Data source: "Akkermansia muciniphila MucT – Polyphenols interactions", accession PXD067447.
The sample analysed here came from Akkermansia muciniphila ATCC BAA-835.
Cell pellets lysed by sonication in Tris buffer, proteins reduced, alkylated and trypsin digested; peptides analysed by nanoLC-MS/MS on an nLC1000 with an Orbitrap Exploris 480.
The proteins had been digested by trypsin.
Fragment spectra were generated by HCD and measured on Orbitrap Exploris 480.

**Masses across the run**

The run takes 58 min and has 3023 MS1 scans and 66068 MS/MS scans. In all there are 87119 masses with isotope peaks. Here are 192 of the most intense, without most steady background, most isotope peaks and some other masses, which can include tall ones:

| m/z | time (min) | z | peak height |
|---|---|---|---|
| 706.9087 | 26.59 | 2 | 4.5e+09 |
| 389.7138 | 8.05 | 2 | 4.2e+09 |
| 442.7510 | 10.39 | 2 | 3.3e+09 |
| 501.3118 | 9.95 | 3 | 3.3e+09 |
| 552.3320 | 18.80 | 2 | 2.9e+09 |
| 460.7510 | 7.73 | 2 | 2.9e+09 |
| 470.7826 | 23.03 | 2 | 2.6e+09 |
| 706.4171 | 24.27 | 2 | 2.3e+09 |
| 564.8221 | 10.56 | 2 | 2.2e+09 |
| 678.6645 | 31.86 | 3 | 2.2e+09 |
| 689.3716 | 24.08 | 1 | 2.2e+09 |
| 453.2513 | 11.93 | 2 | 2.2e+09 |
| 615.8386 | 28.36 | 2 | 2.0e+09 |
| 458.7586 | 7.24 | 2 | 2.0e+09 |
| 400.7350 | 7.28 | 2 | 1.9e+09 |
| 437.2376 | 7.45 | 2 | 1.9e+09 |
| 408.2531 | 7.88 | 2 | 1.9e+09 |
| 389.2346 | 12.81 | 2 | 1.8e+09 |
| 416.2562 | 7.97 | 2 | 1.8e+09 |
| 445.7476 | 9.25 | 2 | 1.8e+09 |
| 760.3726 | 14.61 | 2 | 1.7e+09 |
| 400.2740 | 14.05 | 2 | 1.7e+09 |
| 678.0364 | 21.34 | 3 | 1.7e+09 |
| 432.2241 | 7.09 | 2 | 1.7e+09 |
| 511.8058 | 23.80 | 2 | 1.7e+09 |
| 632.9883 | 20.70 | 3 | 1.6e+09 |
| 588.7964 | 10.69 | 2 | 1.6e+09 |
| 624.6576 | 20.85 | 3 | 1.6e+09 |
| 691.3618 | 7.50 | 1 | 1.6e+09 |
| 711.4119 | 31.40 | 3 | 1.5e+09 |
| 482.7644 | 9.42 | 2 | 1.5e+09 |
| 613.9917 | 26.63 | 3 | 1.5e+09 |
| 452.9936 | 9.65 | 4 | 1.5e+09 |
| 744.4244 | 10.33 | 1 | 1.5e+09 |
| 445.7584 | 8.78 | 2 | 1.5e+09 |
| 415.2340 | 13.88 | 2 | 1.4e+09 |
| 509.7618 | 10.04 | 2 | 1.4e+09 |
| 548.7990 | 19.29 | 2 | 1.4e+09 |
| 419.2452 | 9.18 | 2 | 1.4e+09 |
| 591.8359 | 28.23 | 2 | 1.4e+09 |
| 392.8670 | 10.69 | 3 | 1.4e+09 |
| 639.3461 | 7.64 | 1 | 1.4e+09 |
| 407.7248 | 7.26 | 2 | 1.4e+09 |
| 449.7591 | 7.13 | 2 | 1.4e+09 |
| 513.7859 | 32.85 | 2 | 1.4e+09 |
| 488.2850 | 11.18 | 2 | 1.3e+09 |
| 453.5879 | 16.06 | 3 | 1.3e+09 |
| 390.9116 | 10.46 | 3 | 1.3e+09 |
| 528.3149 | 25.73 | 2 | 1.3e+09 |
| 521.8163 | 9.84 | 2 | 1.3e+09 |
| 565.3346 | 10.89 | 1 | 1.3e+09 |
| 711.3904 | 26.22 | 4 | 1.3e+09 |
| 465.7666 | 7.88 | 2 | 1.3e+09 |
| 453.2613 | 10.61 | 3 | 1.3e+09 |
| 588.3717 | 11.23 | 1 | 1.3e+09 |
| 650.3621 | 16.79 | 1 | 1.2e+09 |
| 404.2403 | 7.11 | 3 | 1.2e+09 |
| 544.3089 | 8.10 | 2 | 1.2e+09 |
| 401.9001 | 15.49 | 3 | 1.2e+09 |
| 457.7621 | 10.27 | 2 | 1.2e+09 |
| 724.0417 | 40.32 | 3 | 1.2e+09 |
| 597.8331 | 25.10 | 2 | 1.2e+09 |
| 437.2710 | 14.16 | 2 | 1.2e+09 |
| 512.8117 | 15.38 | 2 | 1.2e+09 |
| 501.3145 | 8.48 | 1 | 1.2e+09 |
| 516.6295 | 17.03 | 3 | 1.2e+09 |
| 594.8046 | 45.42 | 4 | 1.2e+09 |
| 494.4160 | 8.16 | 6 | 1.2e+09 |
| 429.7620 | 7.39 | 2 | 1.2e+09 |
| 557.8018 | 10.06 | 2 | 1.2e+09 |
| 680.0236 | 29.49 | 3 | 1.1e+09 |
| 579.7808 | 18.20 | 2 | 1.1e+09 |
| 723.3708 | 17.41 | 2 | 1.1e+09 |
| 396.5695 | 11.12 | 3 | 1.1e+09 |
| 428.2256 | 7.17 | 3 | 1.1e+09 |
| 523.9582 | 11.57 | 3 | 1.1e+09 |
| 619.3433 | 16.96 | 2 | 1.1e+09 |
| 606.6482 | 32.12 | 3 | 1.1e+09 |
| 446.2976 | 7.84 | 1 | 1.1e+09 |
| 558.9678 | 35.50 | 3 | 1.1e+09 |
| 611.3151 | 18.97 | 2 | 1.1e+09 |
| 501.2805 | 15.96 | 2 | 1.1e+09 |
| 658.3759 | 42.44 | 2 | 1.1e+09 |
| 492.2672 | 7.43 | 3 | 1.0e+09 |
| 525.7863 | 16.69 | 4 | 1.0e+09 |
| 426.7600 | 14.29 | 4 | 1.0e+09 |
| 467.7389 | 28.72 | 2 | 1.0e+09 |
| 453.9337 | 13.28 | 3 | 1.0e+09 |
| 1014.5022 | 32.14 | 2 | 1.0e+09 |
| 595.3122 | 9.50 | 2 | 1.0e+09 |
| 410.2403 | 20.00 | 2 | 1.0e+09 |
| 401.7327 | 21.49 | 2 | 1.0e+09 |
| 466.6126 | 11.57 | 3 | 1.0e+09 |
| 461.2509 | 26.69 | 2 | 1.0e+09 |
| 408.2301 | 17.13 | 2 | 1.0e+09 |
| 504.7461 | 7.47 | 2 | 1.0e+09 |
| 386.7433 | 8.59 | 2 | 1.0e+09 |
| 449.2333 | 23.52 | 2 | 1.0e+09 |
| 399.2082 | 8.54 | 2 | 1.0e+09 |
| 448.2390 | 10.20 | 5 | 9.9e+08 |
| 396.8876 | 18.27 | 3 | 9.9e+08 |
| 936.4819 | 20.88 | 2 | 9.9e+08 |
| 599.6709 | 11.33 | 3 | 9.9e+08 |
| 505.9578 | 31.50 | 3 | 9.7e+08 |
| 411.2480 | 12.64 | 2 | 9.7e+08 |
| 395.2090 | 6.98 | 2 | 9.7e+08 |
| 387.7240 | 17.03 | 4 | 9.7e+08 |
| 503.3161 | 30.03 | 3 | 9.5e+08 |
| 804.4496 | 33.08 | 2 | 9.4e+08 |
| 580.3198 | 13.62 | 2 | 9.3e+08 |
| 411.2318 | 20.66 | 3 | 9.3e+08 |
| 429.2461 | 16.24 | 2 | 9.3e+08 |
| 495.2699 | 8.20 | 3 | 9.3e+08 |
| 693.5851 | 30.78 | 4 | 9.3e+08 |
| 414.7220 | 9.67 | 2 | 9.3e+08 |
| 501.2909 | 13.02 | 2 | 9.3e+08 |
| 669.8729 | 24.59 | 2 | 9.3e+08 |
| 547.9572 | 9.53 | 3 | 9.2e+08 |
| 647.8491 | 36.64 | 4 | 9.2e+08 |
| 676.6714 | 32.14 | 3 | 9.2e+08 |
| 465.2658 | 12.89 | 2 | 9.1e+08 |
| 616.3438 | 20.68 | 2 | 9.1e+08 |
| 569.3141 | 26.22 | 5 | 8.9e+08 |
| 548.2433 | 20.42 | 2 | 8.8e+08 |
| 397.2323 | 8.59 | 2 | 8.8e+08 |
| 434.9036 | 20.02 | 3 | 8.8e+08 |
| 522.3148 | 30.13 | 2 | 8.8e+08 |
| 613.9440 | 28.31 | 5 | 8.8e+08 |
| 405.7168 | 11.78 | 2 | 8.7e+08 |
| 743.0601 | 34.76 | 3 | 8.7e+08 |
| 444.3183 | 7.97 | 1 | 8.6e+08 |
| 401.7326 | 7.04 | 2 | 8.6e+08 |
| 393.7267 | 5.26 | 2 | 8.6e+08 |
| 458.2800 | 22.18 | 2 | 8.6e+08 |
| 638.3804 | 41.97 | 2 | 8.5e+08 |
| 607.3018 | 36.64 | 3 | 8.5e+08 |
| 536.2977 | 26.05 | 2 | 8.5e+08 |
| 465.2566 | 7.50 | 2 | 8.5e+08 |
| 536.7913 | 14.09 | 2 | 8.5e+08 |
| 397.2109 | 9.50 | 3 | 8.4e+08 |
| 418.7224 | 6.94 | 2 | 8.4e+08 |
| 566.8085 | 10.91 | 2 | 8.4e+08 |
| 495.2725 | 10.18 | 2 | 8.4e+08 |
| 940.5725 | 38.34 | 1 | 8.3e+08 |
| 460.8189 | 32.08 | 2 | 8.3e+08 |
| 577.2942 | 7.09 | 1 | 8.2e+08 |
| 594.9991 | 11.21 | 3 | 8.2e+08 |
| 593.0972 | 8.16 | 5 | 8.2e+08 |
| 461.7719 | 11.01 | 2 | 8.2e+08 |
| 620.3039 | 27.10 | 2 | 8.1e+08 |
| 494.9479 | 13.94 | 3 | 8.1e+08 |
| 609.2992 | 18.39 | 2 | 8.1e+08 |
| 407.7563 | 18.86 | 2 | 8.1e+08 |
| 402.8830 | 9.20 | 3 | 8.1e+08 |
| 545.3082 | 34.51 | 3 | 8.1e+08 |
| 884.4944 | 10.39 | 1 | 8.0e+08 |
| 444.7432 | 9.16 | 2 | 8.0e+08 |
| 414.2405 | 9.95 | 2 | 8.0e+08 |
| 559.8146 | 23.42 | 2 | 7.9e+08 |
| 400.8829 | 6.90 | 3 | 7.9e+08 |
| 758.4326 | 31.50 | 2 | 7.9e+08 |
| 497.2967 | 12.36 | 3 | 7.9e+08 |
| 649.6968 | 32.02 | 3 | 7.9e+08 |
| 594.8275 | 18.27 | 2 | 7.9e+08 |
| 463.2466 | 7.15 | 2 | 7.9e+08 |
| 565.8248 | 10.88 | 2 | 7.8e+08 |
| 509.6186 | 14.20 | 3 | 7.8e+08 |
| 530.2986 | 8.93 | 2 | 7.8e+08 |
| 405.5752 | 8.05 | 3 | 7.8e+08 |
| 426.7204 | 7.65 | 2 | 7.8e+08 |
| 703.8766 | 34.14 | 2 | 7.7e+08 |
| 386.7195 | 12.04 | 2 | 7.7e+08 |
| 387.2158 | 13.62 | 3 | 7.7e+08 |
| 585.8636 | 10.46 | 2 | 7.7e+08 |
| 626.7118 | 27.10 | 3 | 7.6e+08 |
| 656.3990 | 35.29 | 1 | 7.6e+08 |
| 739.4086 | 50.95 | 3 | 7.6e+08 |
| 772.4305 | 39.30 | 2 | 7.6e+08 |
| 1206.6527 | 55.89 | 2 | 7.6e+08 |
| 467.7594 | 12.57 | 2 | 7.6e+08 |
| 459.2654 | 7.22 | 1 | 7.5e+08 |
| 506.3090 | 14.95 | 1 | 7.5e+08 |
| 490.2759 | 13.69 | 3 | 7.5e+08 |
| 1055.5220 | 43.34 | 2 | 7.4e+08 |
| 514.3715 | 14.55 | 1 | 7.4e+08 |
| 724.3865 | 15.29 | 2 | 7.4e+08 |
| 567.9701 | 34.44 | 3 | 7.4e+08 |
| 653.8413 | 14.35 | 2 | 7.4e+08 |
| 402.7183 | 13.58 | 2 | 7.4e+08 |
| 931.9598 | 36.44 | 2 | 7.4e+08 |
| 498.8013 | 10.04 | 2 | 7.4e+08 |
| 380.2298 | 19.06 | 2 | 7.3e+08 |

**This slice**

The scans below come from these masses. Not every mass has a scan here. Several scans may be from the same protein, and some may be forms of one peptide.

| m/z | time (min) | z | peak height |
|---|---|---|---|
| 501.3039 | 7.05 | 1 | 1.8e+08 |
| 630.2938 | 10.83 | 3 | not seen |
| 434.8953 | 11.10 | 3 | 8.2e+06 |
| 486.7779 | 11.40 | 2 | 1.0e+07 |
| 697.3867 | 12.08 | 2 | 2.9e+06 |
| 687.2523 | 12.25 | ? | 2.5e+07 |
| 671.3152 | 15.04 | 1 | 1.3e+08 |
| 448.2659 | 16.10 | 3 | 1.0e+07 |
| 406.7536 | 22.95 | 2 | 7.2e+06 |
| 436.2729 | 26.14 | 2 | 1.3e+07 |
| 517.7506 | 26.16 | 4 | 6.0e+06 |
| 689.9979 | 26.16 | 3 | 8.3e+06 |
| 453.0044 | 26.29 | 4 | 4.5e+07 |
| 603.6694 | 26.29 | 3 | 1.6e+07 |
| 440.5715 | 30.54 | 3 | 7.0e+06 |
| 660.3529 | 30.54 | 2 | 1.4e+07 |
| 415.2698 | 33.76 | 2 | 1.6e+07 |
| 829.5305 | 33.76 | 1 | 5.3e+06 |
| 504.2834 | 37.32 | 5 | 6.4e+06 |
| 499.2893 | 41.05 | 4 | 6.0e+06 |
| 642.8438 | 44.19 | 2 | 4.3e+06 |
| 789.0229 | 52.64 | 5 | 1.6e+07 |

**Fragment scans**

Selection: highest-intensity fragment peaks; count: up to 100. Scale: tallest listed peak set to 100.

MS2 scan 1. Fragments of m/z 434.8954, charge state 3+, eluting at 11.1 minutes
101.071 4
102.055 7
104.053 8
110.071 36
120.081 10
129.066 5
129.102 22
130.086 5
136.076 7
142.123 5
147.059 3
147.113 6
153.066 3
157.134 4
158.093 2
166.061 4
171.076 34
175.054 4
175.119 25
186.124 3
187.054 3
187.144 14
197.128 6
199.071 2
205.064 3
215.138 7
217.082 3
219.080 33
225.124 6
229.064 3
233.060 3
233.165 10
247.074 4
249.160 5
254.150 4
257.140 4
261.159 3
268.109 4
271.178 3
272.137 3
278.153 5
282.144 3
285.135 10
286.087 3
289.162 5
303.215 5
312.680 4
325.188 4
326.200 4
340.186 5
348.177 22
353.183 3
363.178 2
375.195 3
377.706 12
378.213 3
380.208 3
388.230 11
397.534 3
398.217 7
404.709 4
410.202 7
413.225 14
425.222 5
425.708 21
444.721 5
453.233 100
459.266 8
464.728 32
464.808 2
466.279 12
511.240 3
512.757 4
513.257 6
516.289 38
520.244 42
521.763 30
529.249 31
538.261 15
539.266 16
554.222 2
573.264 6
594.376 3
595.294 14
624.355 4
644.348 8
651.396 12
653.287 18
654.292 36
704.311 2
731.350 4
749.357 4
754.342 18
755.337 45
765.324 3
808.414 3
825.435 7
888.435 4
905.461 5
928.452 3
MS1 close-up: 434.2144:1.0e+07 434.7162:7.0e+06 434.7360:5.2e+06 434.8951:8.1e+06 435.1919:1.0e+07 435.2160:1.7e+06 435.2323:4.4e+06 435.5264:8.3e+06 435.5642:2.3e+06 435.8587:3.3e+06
Sequence: IFHPEQGYRR (prob. 99%)
Source protein: RNA helicase (Amuc_0808, B2UQA6)
Peak labels: {"Imm-Q": 101.07, "Imm-E": 102.06, "Imm-H": 110.07, "Imm-F": 120.08, "Imm-Y": 136.08, "y1-NH3": 158.09, "y1": 175.12, "a2": 233.17, "b2": 261.16, "y5 2+": 340.19, "y8 3+": 348.18, "b3-H2O": 380.21, "b3": 398.22, "y6 2+": 404.71, "y7-NH3 2+": 444.72, "y7 2+": 453.23, "y8-H2O 2+": 512.76, "y8-NH3 2+": 513.26, "y8 2+": 521.76, "y9 2+": 595.29, "int PEQGYR": 731.35, "y6": 808.41, "y7-NH3": 888.44, "y7": 905.46}
Likely co-fragmented peptide: DMECACGKYKR (3+), giving b2 247.07, y2 303.22, y3 466.28, y4 594.38, y5 651.40, y7 825.44, y8 928.45

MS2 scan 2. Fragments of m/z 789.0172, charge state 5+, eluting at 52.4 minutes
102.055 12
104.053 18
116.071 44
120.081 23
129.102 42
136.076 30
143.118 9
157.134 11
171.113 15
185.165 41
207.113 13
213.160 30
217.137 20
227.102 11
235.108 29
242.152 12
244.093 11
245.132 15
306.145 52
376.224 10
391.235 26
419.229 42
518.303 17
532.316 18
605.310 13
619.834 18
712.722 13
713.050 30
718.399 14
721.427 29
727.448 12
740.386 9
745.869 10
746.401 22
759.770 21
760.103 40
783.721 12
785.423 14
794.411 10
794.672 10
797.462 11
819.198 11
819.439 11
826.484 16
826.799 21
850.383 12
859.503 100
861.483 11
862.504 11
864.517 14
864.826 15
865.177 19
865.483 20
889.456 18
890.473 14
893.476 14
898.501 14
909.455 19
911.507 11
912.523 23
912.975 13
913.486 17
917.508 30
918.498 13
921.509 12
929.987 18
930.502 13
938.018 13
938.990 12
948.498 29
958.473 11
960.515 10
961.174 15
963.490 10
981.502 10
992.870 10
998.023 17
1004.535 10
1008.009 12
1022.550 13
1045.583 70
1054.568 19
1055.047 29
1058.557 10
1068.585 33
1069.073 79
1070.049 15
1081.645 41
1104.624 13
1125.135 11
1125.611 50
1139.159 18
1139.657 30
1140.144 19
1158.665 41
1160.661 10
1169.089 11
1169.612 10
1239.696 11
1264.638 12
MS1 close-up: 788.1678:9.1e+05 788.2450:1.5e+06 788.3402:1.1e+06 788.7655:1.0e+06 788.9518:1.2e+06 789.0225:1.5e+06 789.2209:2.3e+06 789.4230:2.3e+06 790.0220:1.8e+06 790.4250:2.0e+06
Sequence: MLLEAQHEQALPEMLVIVAGLGIMDPRERPADAAQK (prob. 90%)
Source protein: RNA helicase (Amuc_0808, B2UQA6)
Peak labels: {"Imm-E": 102.06, "Imm-M": 104.05, "y1-H2O": 129.10, "a2": 217.14, "b2": 245.13, "y11 2+": 619.83, "b13 2+": 745.87, "y17 2+": 912.98, "y18 2+": 948.50, "y19 2+": 998.02, "y20 2+": 1054.57, "b11": 1264.64}

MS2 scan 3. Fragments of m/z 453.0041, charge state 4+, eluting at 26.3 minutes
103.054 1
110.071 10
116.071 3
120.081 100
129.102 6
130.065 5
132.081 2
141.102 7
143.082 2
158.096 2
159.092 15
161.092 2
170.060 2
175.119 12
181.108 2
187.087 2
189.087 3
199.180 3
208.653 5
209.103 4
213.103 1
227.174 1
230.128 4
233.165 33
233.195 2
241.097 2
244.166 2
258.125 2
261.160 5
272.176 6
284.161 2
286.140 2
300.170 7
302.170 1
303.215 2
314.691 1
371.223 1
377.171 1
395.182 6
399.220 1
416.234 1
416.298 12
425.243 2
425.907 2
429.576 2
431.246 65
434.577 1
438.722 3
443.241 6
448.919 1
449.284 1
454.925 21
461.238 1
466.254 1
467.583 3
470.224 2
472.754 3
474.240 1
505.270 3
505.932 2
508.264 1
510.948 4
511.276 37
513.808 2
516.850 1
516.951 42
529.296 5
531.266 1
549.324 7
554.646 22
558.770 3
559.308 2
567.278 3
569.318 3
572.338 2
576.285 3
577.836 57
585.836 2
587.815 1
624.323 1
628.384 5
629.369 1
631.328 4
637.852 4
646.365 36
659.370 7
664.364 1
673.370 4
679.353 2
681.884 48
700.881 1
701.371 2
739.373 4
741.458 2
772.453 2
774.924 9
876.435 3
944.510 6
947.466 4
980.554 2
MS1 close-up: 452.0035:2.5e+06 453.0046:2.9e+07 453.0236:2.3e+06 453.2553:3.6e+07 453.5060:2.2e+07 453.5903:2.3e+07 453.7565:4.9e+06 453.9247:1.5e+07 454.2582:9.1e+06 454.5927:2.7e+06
Sequence: FLWAHGAERLPDLKR (prob. 99%)
Source protein: RNA helicase (Amuc_0808, B2UQA6)
Peak labels: {"Imm-H": 110.07, "Imm-F": 120.08, "Imm-W": 159.09, "y1": 175.12, "int AH-CO": 181.11, "y3 2+": 208.65, "int AH": 209.10, "int WA-CO": 230.13, "a2": 233.17, "int WA": 258.13, "b2": 261.16, "int LW-CO": 272.18, "int LW": 300.17, "y2": 303.22, "y5 2+": 314.69, "int WAH": 395.18, "y14 4+": 416.23, "y3": 416.30, "y11 3+": 431.25, "y7 2+": 449.28, "y12 3+": 454.93, "int LWAH": 508.26, "y8 2+": 513.81, "y13 3+": 516.95, "y9 2+": 549.32, "y14 3+": 554.65, "y10-NH3 2+": 569.32, "y10 2+": 577.84, "y5": 628.38, "b11-NH3 2+": 631.33, "y11-NH3 2+": 637.85, "y11 2+": 646.37, "y12-NH3 2+": 673.37, "y12 2+": 681.88, "y6": 741.46, "y13 2+": 774.92}
Likely co-fragmented peptide: STLLGDISEAKPK (3+), giving b2 189.09, y2 244.17, b3 302.17, y5 572.34, y6 659.37, y7 772.45, y9 944.51

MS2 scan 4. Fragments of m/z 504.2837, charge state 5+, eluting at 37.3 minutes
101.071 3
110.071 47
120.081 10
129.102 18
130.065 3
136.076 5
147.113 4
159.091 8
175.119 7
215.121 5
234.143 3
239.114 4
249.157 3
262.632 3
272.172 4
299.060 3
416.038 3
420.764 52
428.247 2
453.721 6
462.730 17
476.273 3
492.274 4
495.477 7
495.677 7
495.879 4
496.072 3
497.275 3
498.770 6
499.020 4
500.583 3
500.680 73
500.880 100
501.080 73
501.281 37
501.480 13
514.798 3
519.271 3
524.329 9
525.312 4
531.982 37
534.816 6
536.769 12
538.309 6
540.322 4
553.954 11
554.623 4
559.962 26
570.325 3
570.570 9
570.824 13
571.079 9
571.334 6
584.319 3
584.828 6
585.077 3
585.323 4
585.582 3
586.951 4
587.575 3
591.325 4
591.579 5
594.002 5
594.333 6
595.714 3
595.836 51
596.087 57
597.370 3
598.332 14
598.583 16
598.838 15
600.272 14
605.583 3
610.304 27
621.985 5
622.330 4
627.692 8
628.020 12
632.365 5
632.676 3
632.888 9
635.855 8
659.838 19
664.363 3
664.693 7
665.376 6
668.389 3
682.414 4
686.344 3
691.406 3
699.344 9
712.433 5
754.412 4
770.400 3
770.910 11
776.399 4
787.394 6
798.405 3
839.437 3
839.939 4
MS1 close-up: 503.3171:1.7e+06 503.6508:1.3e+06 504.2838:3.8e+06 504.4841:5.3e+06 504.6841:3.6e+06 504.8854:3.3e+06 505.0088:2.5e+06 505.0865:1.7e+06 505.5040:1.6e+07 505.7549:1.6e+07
Sequence: HTERITADLQRQLDWLLRPR (prob. 99%)
Source protein: RNA helicase (Amuc_0808, B2UQA6)
Peak labels: {"Imm-Q": 101.07, "Imm-H": 110.07, "Imm-W": 159.09, "y1": 175.12, "b2": 239.11, "b4 2+": 262.63, "y2": 272.17, "y6 2+": 420.76, "b8-H2O 2+": 453.72, "b8 2+": 462.73, "precursor-H2O 5+": 500.68, "precursor-NH3 5+": 500.88, "precursor-NH3 5+ M+1": 501.08, "precursor-NH3 5+ M+2": 501.28, "precursor-NH3 5+ M+3": 501.48, "b9 2+": 519.27, "y4-NH3": 524.33, "y12 3+": 531.98, "y8 2+": 534.82, "b14 3+": 559.96, "y13 3+": 570.33, "y14 3+": 594.00, "y14 3+ M+1": 594.33, "b15 3+": 621.99, "y15 3+": 627.69, "y15 3+ M+1": 628.02, "y16 3+": 665.38, "y10-NH3 2+": 668.39, "b14 2+": 839.44, "b14 2+ M+1": 839.94}

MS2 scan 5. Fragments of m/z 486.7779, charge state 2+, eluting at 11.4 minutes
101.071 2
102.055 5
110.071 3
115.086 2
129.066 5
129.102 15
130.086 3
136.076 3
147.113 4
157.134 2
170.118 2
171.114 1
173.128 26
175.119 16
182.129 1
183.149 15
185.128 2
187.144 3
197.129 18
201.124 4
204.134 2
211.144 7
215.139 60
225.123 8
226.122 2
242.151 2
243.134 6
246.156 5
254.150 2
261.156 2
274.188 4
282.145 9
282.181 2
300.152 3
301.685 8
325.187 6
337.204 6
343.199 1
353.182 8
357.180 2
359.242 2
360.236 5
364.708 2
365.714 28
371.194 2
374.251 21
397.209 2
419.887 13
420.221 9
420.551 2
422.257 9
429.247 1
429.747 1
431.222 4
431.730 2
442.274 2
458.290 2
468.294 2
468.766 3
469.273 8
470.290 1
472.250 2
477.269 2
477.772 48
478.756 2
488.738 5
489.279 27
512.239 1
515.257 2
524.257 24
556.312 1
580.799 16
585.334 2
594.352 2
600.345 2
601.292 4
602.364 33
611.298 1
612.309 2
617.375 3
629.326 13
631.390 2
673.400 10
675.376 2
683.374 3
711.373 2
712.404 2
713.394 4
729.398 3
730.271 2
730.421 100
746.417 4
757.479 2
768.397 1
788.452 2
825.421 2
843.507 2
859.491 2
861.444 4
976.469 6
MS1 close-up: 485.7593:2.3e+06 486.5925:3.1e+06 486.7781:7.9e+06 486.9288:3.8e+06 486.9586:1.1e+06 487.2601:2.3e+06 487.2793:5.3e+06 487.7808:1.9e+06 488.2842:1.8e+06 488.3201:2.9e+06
Sequence: EIGALDKAR (prob. 99%)
Source protein: RNA helicase (Amuc_0808, B2UQA6)
Peak labels: {"int GA-CO": 101.07, "a1": 102.06, "int GA": 129.07, "int AL-CO": 157.13, "int IG": 171.11, "y1": 175.12, "int AL": 185.13, "a2": 215.14, "b2-H2O": 225.12, "int IGA": 242.15, "b2": 243.13, "y2": 246.16, "b3-H2O": 282.15, "y5 2+": 301.69, "y6 2+": 337.20, "a4": 343.20, "b4-H2O": 353.18, "int GALD": 357.18, "y7 2+": 365.71, "b4": 371.19, "y3": 374.25, "y8 2+": 422.26, "y4-NH3": 472.25, "precursor-H2O 2+": 477.77, "y4": 489.28, "y5-NH3": 585.33, "y5": 602.36, "y6": 673.40, "y7-H2O": 712.40, "y7-NH3": 713.39, "y7": 730.42, "y8": 843.51}
Likely co-fragmented peptide: SLPLADDEEKGKR (3+), giving b2 201.12, y3 360.24, y5 617.38, y6 746.42, y7 861.44, y8 976.47

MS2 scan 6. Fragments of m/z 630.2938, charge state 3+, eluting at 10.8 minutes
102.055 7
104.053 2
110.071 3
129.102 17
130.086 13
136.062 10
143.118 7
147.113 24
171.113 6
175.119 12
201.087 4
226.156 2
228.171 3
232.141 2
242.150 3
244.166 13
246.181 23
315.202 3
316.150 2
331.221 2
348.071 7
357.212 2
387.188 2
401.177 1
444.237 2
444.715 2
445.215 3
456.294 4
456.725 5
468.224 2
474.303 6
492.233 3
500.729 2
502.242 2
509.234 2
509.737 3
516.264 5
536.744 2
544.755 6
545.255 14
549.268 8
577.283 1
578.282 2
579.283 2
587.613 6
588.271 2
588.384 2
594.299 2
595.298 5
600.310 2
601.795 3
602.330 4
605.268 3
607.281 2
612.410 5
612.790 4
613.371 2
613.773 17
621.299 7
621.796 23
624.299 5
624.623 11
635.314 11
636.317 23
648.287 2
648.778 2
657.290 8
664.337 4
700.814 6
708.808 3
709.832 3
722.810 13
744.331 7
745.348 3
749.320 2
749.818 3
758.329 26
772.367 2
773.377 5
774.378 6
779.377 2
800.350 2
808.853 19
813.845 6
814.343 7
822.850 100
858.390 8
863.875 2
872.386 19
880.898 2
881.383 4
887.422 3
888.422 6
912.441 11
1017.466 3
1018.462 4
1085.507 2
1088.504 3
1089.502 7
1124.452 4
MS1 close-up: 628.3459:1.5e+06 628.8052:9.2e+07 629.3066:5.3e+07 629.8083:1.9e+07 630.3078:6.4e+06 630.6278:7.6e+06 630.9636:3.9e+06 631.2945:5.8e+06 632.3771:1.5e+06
Sequence: unassigned

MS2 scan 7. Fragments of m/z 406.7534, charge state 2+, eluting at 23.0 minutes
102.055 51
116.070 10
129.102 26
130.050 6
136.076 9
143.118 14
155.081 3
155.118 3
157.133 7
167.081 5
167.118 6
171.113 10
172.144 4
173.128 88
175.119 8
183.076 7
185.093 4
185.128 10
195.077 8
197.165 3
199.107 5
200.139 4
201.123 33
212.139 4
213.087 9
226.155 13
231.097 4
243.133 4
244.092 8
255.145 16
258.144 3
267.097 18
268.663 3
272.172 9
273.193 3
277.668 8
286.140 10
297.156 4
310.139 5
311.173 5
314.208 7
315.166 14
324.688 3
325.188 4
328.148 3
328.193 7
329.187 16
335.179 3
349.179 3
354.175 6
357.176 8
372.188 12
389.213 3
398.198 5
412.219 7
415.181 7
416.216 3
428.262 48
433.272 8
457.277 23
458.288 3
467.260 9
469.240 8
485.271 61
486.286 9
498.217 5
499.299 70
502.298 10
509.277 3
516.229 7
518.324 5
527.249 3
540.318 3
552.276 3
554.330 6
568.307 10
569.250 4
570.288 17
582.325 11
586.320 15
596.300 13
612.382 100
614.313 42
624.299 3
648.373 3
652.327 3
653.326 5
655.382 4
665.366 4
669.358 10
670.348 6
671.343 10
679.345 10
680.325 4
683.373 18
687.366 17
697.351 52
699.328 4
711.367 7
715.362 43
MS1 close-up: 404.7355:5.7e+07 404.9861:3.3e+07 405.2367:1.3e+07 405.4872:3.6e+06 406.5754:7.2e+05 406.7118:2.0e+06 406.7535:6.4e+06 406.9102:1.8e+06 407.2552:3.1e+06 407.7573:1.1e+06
Sequence: SILAGVPR (prob. 98%)
Source protein: RNA helicase (Amuc_0808, B2UQA6)
Peak labels: {"a2": 173.13, "y1": 175.12, "b2": 201.12, "y2-NH3": 255.15, "y2": 272.17, "b3": 314.21, "int AGVP": 325.19, "y4": 428.26, "y5": 499.30, "y6": 612.38}

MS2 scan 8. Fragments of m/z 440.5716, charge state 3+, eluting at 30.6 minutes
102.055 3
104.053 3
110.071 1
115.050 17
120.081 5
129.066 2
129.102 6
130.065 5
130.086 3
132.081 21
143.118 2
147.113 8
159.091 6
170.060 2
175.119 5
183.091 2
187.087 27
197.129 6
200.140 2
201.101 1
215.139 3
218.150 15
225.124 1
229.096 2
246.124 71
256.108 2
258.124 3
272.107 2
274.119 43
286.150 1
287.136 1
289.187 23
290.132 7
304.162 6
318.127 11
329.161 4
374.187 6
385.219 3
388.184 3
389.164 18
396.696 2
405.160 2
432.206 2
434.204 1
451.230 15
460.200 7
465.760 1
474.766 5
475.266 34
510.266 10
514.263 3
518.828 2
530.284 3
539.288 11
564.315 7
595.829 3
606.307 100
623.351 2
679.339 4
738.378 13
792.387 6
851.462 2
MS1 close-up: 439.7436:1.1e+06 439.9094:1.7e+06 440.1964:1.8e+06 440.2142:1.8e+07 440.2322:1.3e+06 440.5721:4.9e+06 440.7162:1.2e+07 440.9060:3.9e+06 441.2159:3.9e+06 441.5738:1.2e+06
Sequence: ELERLDLFER (prob. 99%)
Source protein: RNA helicase (Amuc_0808, B2UQA6)
Peak labels: {"a1": 102.06, "Imm-F": 120.08, "y1": 175.12, "a2": 215.14, "b2-H2O": 225.12, "y2-H2O": 286.15, "y2-NH3": 287.14, "y2": 304.16, "y3-NH3": 434.20, "y3": 451.23, "y7-H2O 2+": 465.76, "y7 2+": 474.77, "b4-H2O": 510.27, "y8-H2O 2+": 530.28, "y8 2+": 539.29, "y4": 564.32, "y9 2+": 595.83, "b5-H2O": 623.35, "y5": 679.34, "b6-H2O": 738.38, "b7-H2O": 851.46}
Likely co-fragmented peptide: SWMWAAK (2+), giving y1 147.11, y2 218.15, b2 274.12, y3 289.19, b3 405.16, y4 475.27, y5 606.31, y6 792.39

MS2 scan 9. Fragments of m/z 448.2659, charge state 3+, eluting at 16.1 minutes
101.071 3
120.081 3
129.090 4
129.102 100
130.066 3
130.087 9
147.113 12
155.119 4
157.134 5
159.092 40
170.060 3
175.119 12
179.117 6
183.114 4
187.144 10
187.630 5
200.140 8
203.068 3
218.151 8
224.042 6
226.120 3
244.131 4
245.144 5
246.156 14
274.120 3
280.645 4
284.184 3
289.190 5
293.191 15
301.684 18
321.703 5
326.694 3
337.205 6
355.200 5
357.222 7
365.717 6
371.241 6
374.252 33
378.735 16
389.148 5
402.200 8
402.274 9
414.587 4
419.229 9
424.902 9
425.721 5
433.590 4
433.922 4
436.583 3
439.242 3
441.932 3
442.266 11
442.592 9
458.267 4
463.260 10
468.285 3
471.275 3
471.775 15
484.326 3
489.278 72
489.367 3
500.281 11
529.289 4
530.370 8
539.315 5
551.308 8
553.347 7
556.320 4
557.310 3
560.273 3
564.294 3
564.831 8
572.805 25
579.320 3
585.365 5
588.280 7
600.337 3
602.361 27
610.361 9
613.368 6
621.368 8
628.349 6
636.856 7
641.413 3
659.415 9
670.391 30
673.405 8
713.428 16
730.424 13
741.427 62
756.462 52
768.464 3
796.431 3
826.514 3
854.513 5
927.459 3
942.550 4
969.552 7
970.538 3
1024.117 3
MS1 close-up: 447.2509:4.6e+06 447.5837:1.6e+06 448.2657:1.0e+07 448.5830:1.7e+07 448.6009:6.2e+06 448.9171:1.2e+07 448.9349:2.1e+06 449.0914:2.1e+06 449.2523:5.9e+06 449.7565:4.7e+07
Compared with scan 5, the neutral mass is about 370.23 Da heavier. The peaks in common include that scan's y3, y4, y5, y5 2+, y6, y6 2+, y7 and y7 2+. Shifted by that mass: that scan's b2 to 613.37 (b5 here), b4 to 741.43 (b7 here).
Sequence: TLREIGALDKAR (prob. 99%)
Source protein: RNA helicase (Amuc_0808, B2UQA6)
Peak labels: {"y1": 175.12, "y3-NH3 2+": 179.12, "a2": 187.14, "y3 2+": 187.63, "int DK": 244.13, "y4 2+": 245.14, "y2": 246.16, "y5 2+": 301.68, "b6-H2O 2+": 326.69, "y6 2+": 337.21, "y3-NH3": 357.22, "y7 2+": 365.72, "b3": 371.24, "y3": 374.25, "y11 3+": 414.59, "precursor-H2O 3+": 442.27, "precursor-NH3 3+": 442.59, "y4-H2O": 471.28, "y4": 489.28, "b4": 500.28, "y10-NH3 2+": 556.32, "y10 2+": 564.83, "y5": 602.36, "b5": 613.37, "y11 2+": 621.37, "b6": 670.39, "y6": 673.41, "a7": 713.43, "y7": 730.42, "b7": 741.43, "a8": 826.51, "b8": 854.51, "b9": 969.55}
Likely co-fragmented peptide: AKSDWPEKLAAK (3+), giving y1 147.11, b2 200.14, y2 218.15, y3 289.19, b4 402.20, y4 402.27, y5 530.37, b5 588.28, y6 659.42, y7 756.46, y8 942.55

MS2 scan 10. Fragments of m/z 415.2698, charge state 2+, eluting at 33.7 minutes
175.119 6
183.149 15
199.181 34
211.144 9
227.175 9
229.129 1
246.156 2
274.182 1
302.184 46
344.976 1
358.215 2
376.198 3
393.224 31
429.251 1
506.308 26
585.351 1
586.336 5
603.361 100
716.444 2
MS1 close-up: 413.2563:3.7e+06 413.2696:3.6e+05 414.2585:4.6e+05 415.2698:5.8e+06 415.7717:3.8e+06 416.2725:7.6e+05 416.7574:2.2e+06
Sequence: ILPLFAR (prob. 99%)
Source protein: RNA helicase (Amuc_0808, B2UQA6)
Peak labels: {"y1": 175.12, "int LP-CO": 183.15, "a2": 199.18, "int LP": 211.14, "b2": 227.18, "y2-NH3": 229.13, "y2": 246.16, "y5 2+": 302.18, "int PLF": 358.22, "y3-NH3": 376.20, "y3": 393.22, "int PLFA": 429.25, "y4": 506.31, "y5-NH3": 586.34, "y5": 603.36, "y6": 716.44}

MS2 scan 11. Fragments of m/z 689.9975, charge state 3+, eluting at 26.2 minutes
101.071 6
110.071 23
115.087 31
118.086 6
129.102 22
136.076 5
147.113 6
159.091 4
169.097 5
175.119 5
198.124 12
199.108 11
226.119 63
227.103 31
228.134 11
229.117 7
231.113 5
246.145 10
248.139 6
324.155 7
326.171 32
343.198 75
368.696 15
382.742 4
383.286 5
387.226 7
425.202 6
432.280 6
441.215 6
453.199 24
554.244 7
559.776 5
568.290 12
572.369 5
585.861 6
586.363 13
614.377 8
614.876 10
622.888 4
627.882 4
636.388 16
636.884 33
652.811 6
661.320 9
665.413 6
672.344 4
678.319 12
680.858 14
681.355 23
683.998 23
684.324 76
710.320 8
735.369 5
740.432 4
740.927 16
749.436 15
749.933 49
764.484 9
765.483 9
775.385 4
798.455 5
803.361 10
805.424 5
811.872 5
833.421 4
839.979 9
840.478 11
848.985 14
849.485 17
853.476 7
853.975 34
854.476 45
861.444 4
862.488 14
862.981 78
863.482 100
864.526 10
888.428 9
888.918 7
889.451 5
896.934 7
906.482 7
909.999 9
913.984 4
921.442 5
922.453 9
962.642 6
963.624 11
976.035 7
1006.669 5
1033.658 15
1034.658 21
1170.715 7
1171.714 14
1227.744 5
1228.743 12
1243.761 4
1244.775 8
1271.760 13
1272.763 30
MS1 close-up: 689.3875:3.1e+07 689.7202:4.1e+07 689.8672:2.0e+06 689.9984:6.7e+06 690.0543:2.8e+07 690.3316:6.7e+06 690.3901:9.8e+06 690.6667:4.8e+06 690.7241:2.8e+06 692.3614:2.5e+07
Sequence: QFGLWDADNREYRGAGGR (prob. 90%)
Source protein: RNA helicase (Amuc_0808, B2UQA6)
Peak labels: {"a1": 101.07, "Imm-Y": 136.08, "Imm-W": 159.09, "y1": 175.12, "a2": 248.14, "y7 2+": 368.70, "y10-NH3 2+": 559.78, "y10 2+": 568.29, "y12-NH3 2+": 652.81, "y12 2+": 661.32, "precursor-H2O 3+": 684.00, "precursor-NH3 3+": 684.32, "y13-NH3 2+": 710.32, "y14-NH3 2+": 803.36, "y14 2+": 811.87, "y16 2+": 896.93}
Likely co-fragmented peptide: LLRPANVVVAHTPEPEPQV (3+), giving y1 118.09, y2 246.15, y3 343.20, b6 665.41, b7 764.48, b10 1033.66, b11 1170.72, b12 1271.76

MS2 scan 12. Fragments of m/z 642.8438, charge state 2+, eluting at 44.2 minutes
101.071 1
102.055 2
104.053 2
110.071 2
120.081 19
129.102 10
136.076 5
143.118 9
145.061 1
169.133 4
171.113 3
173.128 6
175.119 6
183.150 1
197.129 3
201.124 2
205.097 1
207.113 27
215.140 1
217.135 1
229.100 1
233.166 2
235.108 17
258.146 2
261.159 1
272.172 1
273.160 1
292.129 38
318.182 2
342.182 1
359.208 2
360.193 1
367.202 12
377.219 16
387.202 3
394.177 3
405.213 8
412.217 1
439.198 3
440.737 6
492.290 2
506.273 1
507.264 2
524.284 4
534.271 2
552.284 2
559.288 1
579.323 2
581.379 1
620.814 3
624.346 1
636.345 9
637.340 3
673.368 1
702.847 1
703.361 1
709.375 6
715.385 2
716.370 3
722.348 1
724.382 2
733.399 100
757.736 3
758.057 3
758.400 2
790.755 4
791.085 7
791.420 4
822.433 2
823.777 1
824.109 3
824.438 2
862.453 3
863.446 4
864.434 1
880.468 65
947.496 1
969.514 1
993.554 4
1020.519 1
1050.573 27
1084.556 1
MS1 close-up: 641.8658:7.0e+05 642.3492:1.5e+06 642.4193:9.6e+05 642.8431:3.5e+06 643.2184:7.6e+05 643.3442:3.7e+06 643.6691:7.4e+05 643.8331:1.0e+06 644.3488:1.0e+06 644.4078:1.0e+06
Sequence: SFGIFPGSGLFR (prob. 99%)
Source protein: RNA helicase (Amuc_0808, B2UQA6)
Peak labels: {"Imm-F": 120.08, "int GI-CO": 143.12, "int GS": 145.06, "int GI": 171.11, "y1": 175.12, "int FG": 205.10, "a2": 207.11, "int IF-CO": 233.17, "b2": 235.11, "int SGL": 258.15, "int IF": 261.16, "b3": 292.13, "int FGI": 318.18, "y7 2+": 367.20, "a4": 377.22, "b4-H2O": 387.20, "b4": 405.21, "int PGSGL": 412.22, "y8 2+": 440.74, "y4": 492.29, "a5": 524.28, "b5-H2O": 534.27, "b5": 552.28, "int PGSGLF": 559.29, "y5": 579.32, "y6": 636.35, "y7-H2O": 715.39, "y7-NH3": 716.37, "y7": 733.40, "y8-H2O": 862.45, "y8-NH3": 863.45, "y8": 880.47, "y9": 993.55, "y10": 1050.57}

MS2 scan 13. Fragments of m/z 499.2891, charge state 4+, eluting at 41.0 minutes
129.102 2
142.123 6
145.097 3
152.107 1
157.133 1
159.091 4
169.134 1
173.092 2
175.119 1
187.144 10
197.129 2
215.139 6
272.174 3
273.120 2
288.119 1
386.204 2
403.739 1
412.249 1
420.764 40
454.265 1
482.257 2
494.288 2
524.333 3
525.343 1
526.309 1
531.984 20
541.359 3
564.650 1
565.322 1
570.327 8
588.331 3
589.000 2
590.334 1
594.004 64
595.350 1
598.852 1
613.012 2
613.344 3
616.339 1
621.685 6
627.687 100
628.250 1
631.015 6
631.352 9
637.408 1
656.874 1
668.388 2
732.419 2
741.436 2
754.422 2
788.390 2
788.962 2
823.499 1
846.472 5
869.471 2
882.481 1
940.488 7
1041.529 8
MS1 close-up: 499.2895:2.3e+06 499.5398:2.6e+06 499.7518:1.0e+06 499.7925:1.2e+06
Against scan 4, this peptide measures about 523.25 Da lighter. Recurring here: scan 4's y1, y2, y6 2+, y12 3+, y13 3+, y14 3+ and y15 3+.
Sequence: ITADLQRQLDWLLRPR (prob. 99%)
Source protein: RNA helicase (Amuc_0808, B2UQA6)
Peak labels: {"int TA-CO": 145.10, "Imm-W": 159.09, "int TA": 173.09, "y1": 175.12, "a2": 187.14, "b2-H2O": 197.13, "b2": 215.14, "y2": 272.17, "int TAD": 288.12, "y6-NH3 2+": 412.25, "y6 2+": 420.76, "y11 3+": 494.29, "y4-NH3": 524.33, "y8-NH3 2+": 526.31, "y12 3+": 531.98, "y4": 541.36, "y13 3+": 570.33, "y9-NH3 2+": 590.33, "y14 3+": 594.00, "y9 2+": 598.85, "y15 3+": 627.69, "y10-NH3 2+": 668.39, "y11-NH3 2+": 732.42, "y12-NH3 2+": 788.96, "y6-NH3": 823.50, "y13-NH3 2+": 846.47}

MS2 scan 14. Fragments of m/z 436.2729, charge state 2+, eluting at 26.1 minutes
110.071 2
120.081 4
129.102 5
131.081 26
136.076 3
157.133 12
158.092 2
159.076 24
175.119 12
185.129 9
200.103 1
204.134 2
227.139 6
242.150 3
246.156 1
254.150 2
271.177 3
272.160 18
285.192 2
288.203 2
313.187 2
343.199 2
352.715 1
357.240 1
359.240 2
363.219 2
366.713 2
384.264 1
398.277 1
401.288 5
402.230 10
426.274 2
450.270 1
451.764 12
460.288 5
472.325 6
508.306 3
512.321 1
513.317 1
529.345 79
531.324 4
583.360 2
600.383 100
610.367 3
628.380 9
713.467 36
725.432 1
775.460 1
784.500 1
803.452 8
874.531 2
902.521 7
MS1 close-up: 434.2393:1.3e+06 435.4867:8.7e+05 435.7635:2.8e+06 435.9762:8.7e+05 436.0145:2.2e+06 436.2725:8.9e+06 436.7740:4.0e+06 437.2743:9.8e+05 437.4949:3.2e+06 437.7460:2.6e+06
Sequence: SALAGALLR (prob. 99%)
Source protein: RNA helicase (Amuc_0808, B2UQA6)
Peak labels: {"a2": 131.08, "int AL-CO": 157.13, "y1-NH3": 158.09, "b2": 159.08, "y1": 175.12, "int AL": 185.13, "int AGA": 200.10, "int LAG": 242.15, "b3-H2O": 254.15, "y2-NH3": 271.18, "b3": 272.16, "y2": 288.20, "int ALAG": 313.19, "b4": 343.20, "y7 2+": 357.24, "y3-NH3": 384.26, "y3": 401.29, "y4": 472.33, "y5-NH3": 512.32, "y5": 529.35, "y6-NH3": 583.36, "y6": 600.38, "y7": 713.47, "y8": 784.50}

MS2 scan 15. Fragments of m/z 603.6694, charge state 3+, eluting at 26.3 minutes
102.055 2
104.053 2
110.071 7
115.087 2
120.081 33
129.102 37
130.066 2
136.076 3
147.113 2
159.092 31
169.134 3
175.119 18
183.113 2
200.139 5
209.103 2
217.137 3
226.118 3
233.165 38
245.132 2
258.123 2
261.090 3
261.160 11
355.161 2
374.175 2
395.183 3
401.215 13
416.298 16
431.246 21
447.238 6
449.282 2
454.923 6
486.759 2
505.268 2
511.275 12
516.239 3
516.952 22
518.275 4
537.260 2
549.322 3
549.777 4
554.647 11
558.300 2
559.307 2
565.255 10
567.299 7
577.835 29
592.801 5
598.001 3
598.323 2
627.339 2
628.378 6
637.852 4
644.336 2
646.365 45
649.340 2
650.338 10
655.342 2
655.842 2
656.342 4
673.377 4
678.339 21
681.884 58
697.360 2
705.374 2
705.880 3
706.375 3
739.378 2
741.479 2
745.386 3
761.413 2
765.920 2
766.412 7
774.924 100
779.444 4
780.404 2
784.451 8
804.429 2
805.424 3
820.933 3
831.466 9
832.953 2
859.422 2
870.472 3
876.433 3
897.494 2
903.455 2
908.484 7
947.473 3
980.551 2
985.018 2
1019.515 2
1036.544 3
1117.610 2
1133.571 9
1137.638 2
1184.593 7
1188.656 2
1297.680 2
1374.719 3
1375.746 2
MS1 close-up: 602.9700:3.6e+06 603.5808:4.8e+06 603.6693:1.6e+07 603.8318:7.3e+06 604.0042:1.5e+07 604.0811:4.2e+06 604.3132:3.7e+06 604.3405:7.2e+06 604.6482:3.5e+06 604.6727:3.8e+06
Same neutral mass as scan 3, in a different charge state and at about the same time. The peaks in common include that scan's y9 2+, y10 2+, y11 2+, y12 2+, y12 3+, y13 2+, y13 3+ and y14 3+.
Sequence: FLWAHGAERLPDLKR (prob. 99%)
Source protein: RNA helicase (Amuc_0808, B2UQA6)
Peak labels: {"Imm-E": 102.06, "Imm-H": 110.07, "Imm-F": 120.08, "Imm-W": 159.09, "y1": 175.12, "y3-NH3 2+": 200.14, "int AH": 209.10, "a2": 233.17, "int WA": 258.12, "b2": 261.16, "int WAH": 395.18, "y3": 416.30, "b3": 447.24, "y7 2+": 449.28, "y12 3+": 454.92, "y13 3+": 516.95, "b4": 518.28, "y9 2+": 549.32, "y14 3+": 554.65, "y10 2+": 577.84, "a5": 627.34, "y5": 628.38, "y11-NH3 2+": 637.85, "y11 2+": 646.37, "b5": 655.34, "y12-NH3 2+": 673.38, "y12 2+": 681.88, "b12 2+": 697.36, "b13-NH3 2+": 745.39, "y13-H2O 2+": 765.92, "y13-NH3 2+": 766.41, "y13 2+": 774.92, "y14 2+": 831.47, "y10-NH3": 1137.64}

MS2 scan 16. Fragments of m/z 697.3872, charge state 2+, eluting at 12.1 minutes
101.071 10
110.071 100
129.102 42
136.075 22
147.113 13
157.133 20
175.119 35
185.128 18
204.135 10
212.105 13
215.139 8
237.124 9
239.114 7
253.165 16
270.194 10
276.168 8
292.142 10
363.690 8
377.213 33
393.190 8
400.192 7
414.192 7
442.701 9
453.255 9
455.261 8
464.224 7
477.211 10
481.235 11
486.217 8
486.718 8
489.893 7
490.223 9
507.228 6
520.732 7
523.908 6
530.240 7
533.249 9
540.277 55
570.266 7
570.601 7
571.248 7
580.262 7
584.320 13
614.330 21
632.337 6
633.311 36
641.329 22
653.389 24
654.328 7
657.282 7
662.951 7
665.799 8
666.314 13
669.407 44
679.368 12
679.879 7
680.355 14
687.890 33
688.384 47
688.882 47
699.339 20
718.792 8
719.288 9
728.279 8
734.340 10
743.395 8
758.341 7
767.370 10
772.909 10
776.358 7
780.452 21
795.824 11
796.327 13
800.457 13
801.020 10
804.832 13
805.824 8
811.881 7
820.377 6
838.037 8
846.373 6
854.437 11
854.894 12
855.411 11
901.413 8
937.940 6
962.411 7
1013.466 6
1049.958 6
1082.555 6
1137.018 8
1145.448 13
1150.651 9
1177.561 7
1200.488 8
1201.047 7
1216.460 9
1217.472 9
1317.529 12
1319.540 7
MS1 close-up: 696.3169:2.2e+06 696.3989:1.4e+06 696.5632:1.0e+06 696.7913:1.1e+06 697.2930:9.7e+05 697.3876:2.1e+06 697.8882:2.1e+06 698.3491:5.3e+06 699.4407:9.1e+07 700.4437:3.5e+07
Sequence: LRQTDQLNHLR (prob. 75%)
Source protein: RNA helicase (Amuc_0808, B2UQA6), if the peptide is right
Peak labels: {"Imm-Q": 101.07, "Imm-H": 110.07, "y1": 175.12, "b2-NH3": 253.17, "b2": 270.19, "b5": 614.33, "y10-NH3 2+": 632.34, "precursor-H2O 2+": 688.38, "precursor-NH3 2+": 688.88, "y6": 780.45}

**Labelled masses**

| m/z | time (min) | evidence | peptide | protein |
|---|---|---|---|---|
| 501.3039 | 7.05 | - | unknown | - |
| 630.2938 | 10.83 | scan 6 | unknown | - |
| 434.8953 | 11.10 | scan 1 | IFHPEQGYRR | RNA helicase (B2UQA6) |
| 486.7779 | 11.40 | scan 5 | EIGALDKAR | RNA helicase (B2UQA6) |
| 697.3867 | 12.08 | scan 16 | LRQTDQLNHLR (uncertain) | RNA helicase (B2UQA6), if the peptide is right |
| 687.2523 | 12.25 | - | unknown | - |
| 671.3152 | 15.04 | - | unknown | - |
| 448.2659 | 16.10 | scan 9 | TLREIGALDKAR | RNA helicase (B2UQA6) |
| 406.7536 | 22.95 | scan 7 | SILAGVPR | RNA helicase (B2UQA6) |
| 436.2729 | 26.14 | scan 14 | SALAGALLR | RNA helicase (B2UQA6) |
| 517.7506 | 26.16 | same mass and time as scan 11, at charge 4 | QFGLWDADNREYRGAGGR | RNA helicase (B2UQA6) |
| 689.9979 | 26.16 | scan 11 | QFGLWDADNREYRGAGGR | RNA helicase (B2UQA6) |
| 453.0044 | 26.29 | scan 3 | FLWAHGAERLPDLKR | RNA helicase (B2UQA6) |
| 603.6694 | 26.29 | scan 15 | FLWAHGAERLPDLKR | RNA helicase (B2UQA6) |
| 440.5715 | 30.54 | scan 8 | ELERLDLFER | RNA helicase (B2UQA6) |
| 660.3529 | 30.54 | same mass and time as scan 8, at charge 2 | ELERLDLFER | RNA helicase (B2UQA6) |
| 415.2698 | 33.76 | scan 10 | ILPLFAR | RNA helicase (B2UQA6) |
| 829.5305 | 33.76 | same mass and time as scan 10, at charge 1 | ILPLFAR | RNA helicase (B2UQA6) |
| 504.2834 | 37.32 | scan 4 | HTERITADLQRQLDWLLRPR | RNA helicase (B2UQA6) |
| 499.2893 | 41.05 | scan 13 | ITADLQRQLDWLLRPR | RNA helicase (B2UQA6) |
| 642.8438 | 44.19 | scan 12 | SFGIFPGSGLFR | RNA helicase (B2UQA6) |
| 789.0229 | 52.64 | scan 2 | MLLEAQHEQALPEMLVIVAGLGIMDPRERPADAAQK | RNA helicase (B2UQA6) |

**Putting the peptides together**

- Scans 1, 2, 3, 4, 5, 7, 8, 9, 10, 11, 12, 13, 14 and 15: 13 peptides of RNA helicase (Amuc_0808, B2UQA6). These scans cover residues 248-254, 263-272, 360-368, 397-408, 429-464, 558-595, 1110-1144 and 1164-1173 of its 1231 residues. Scan 16 may belong here too.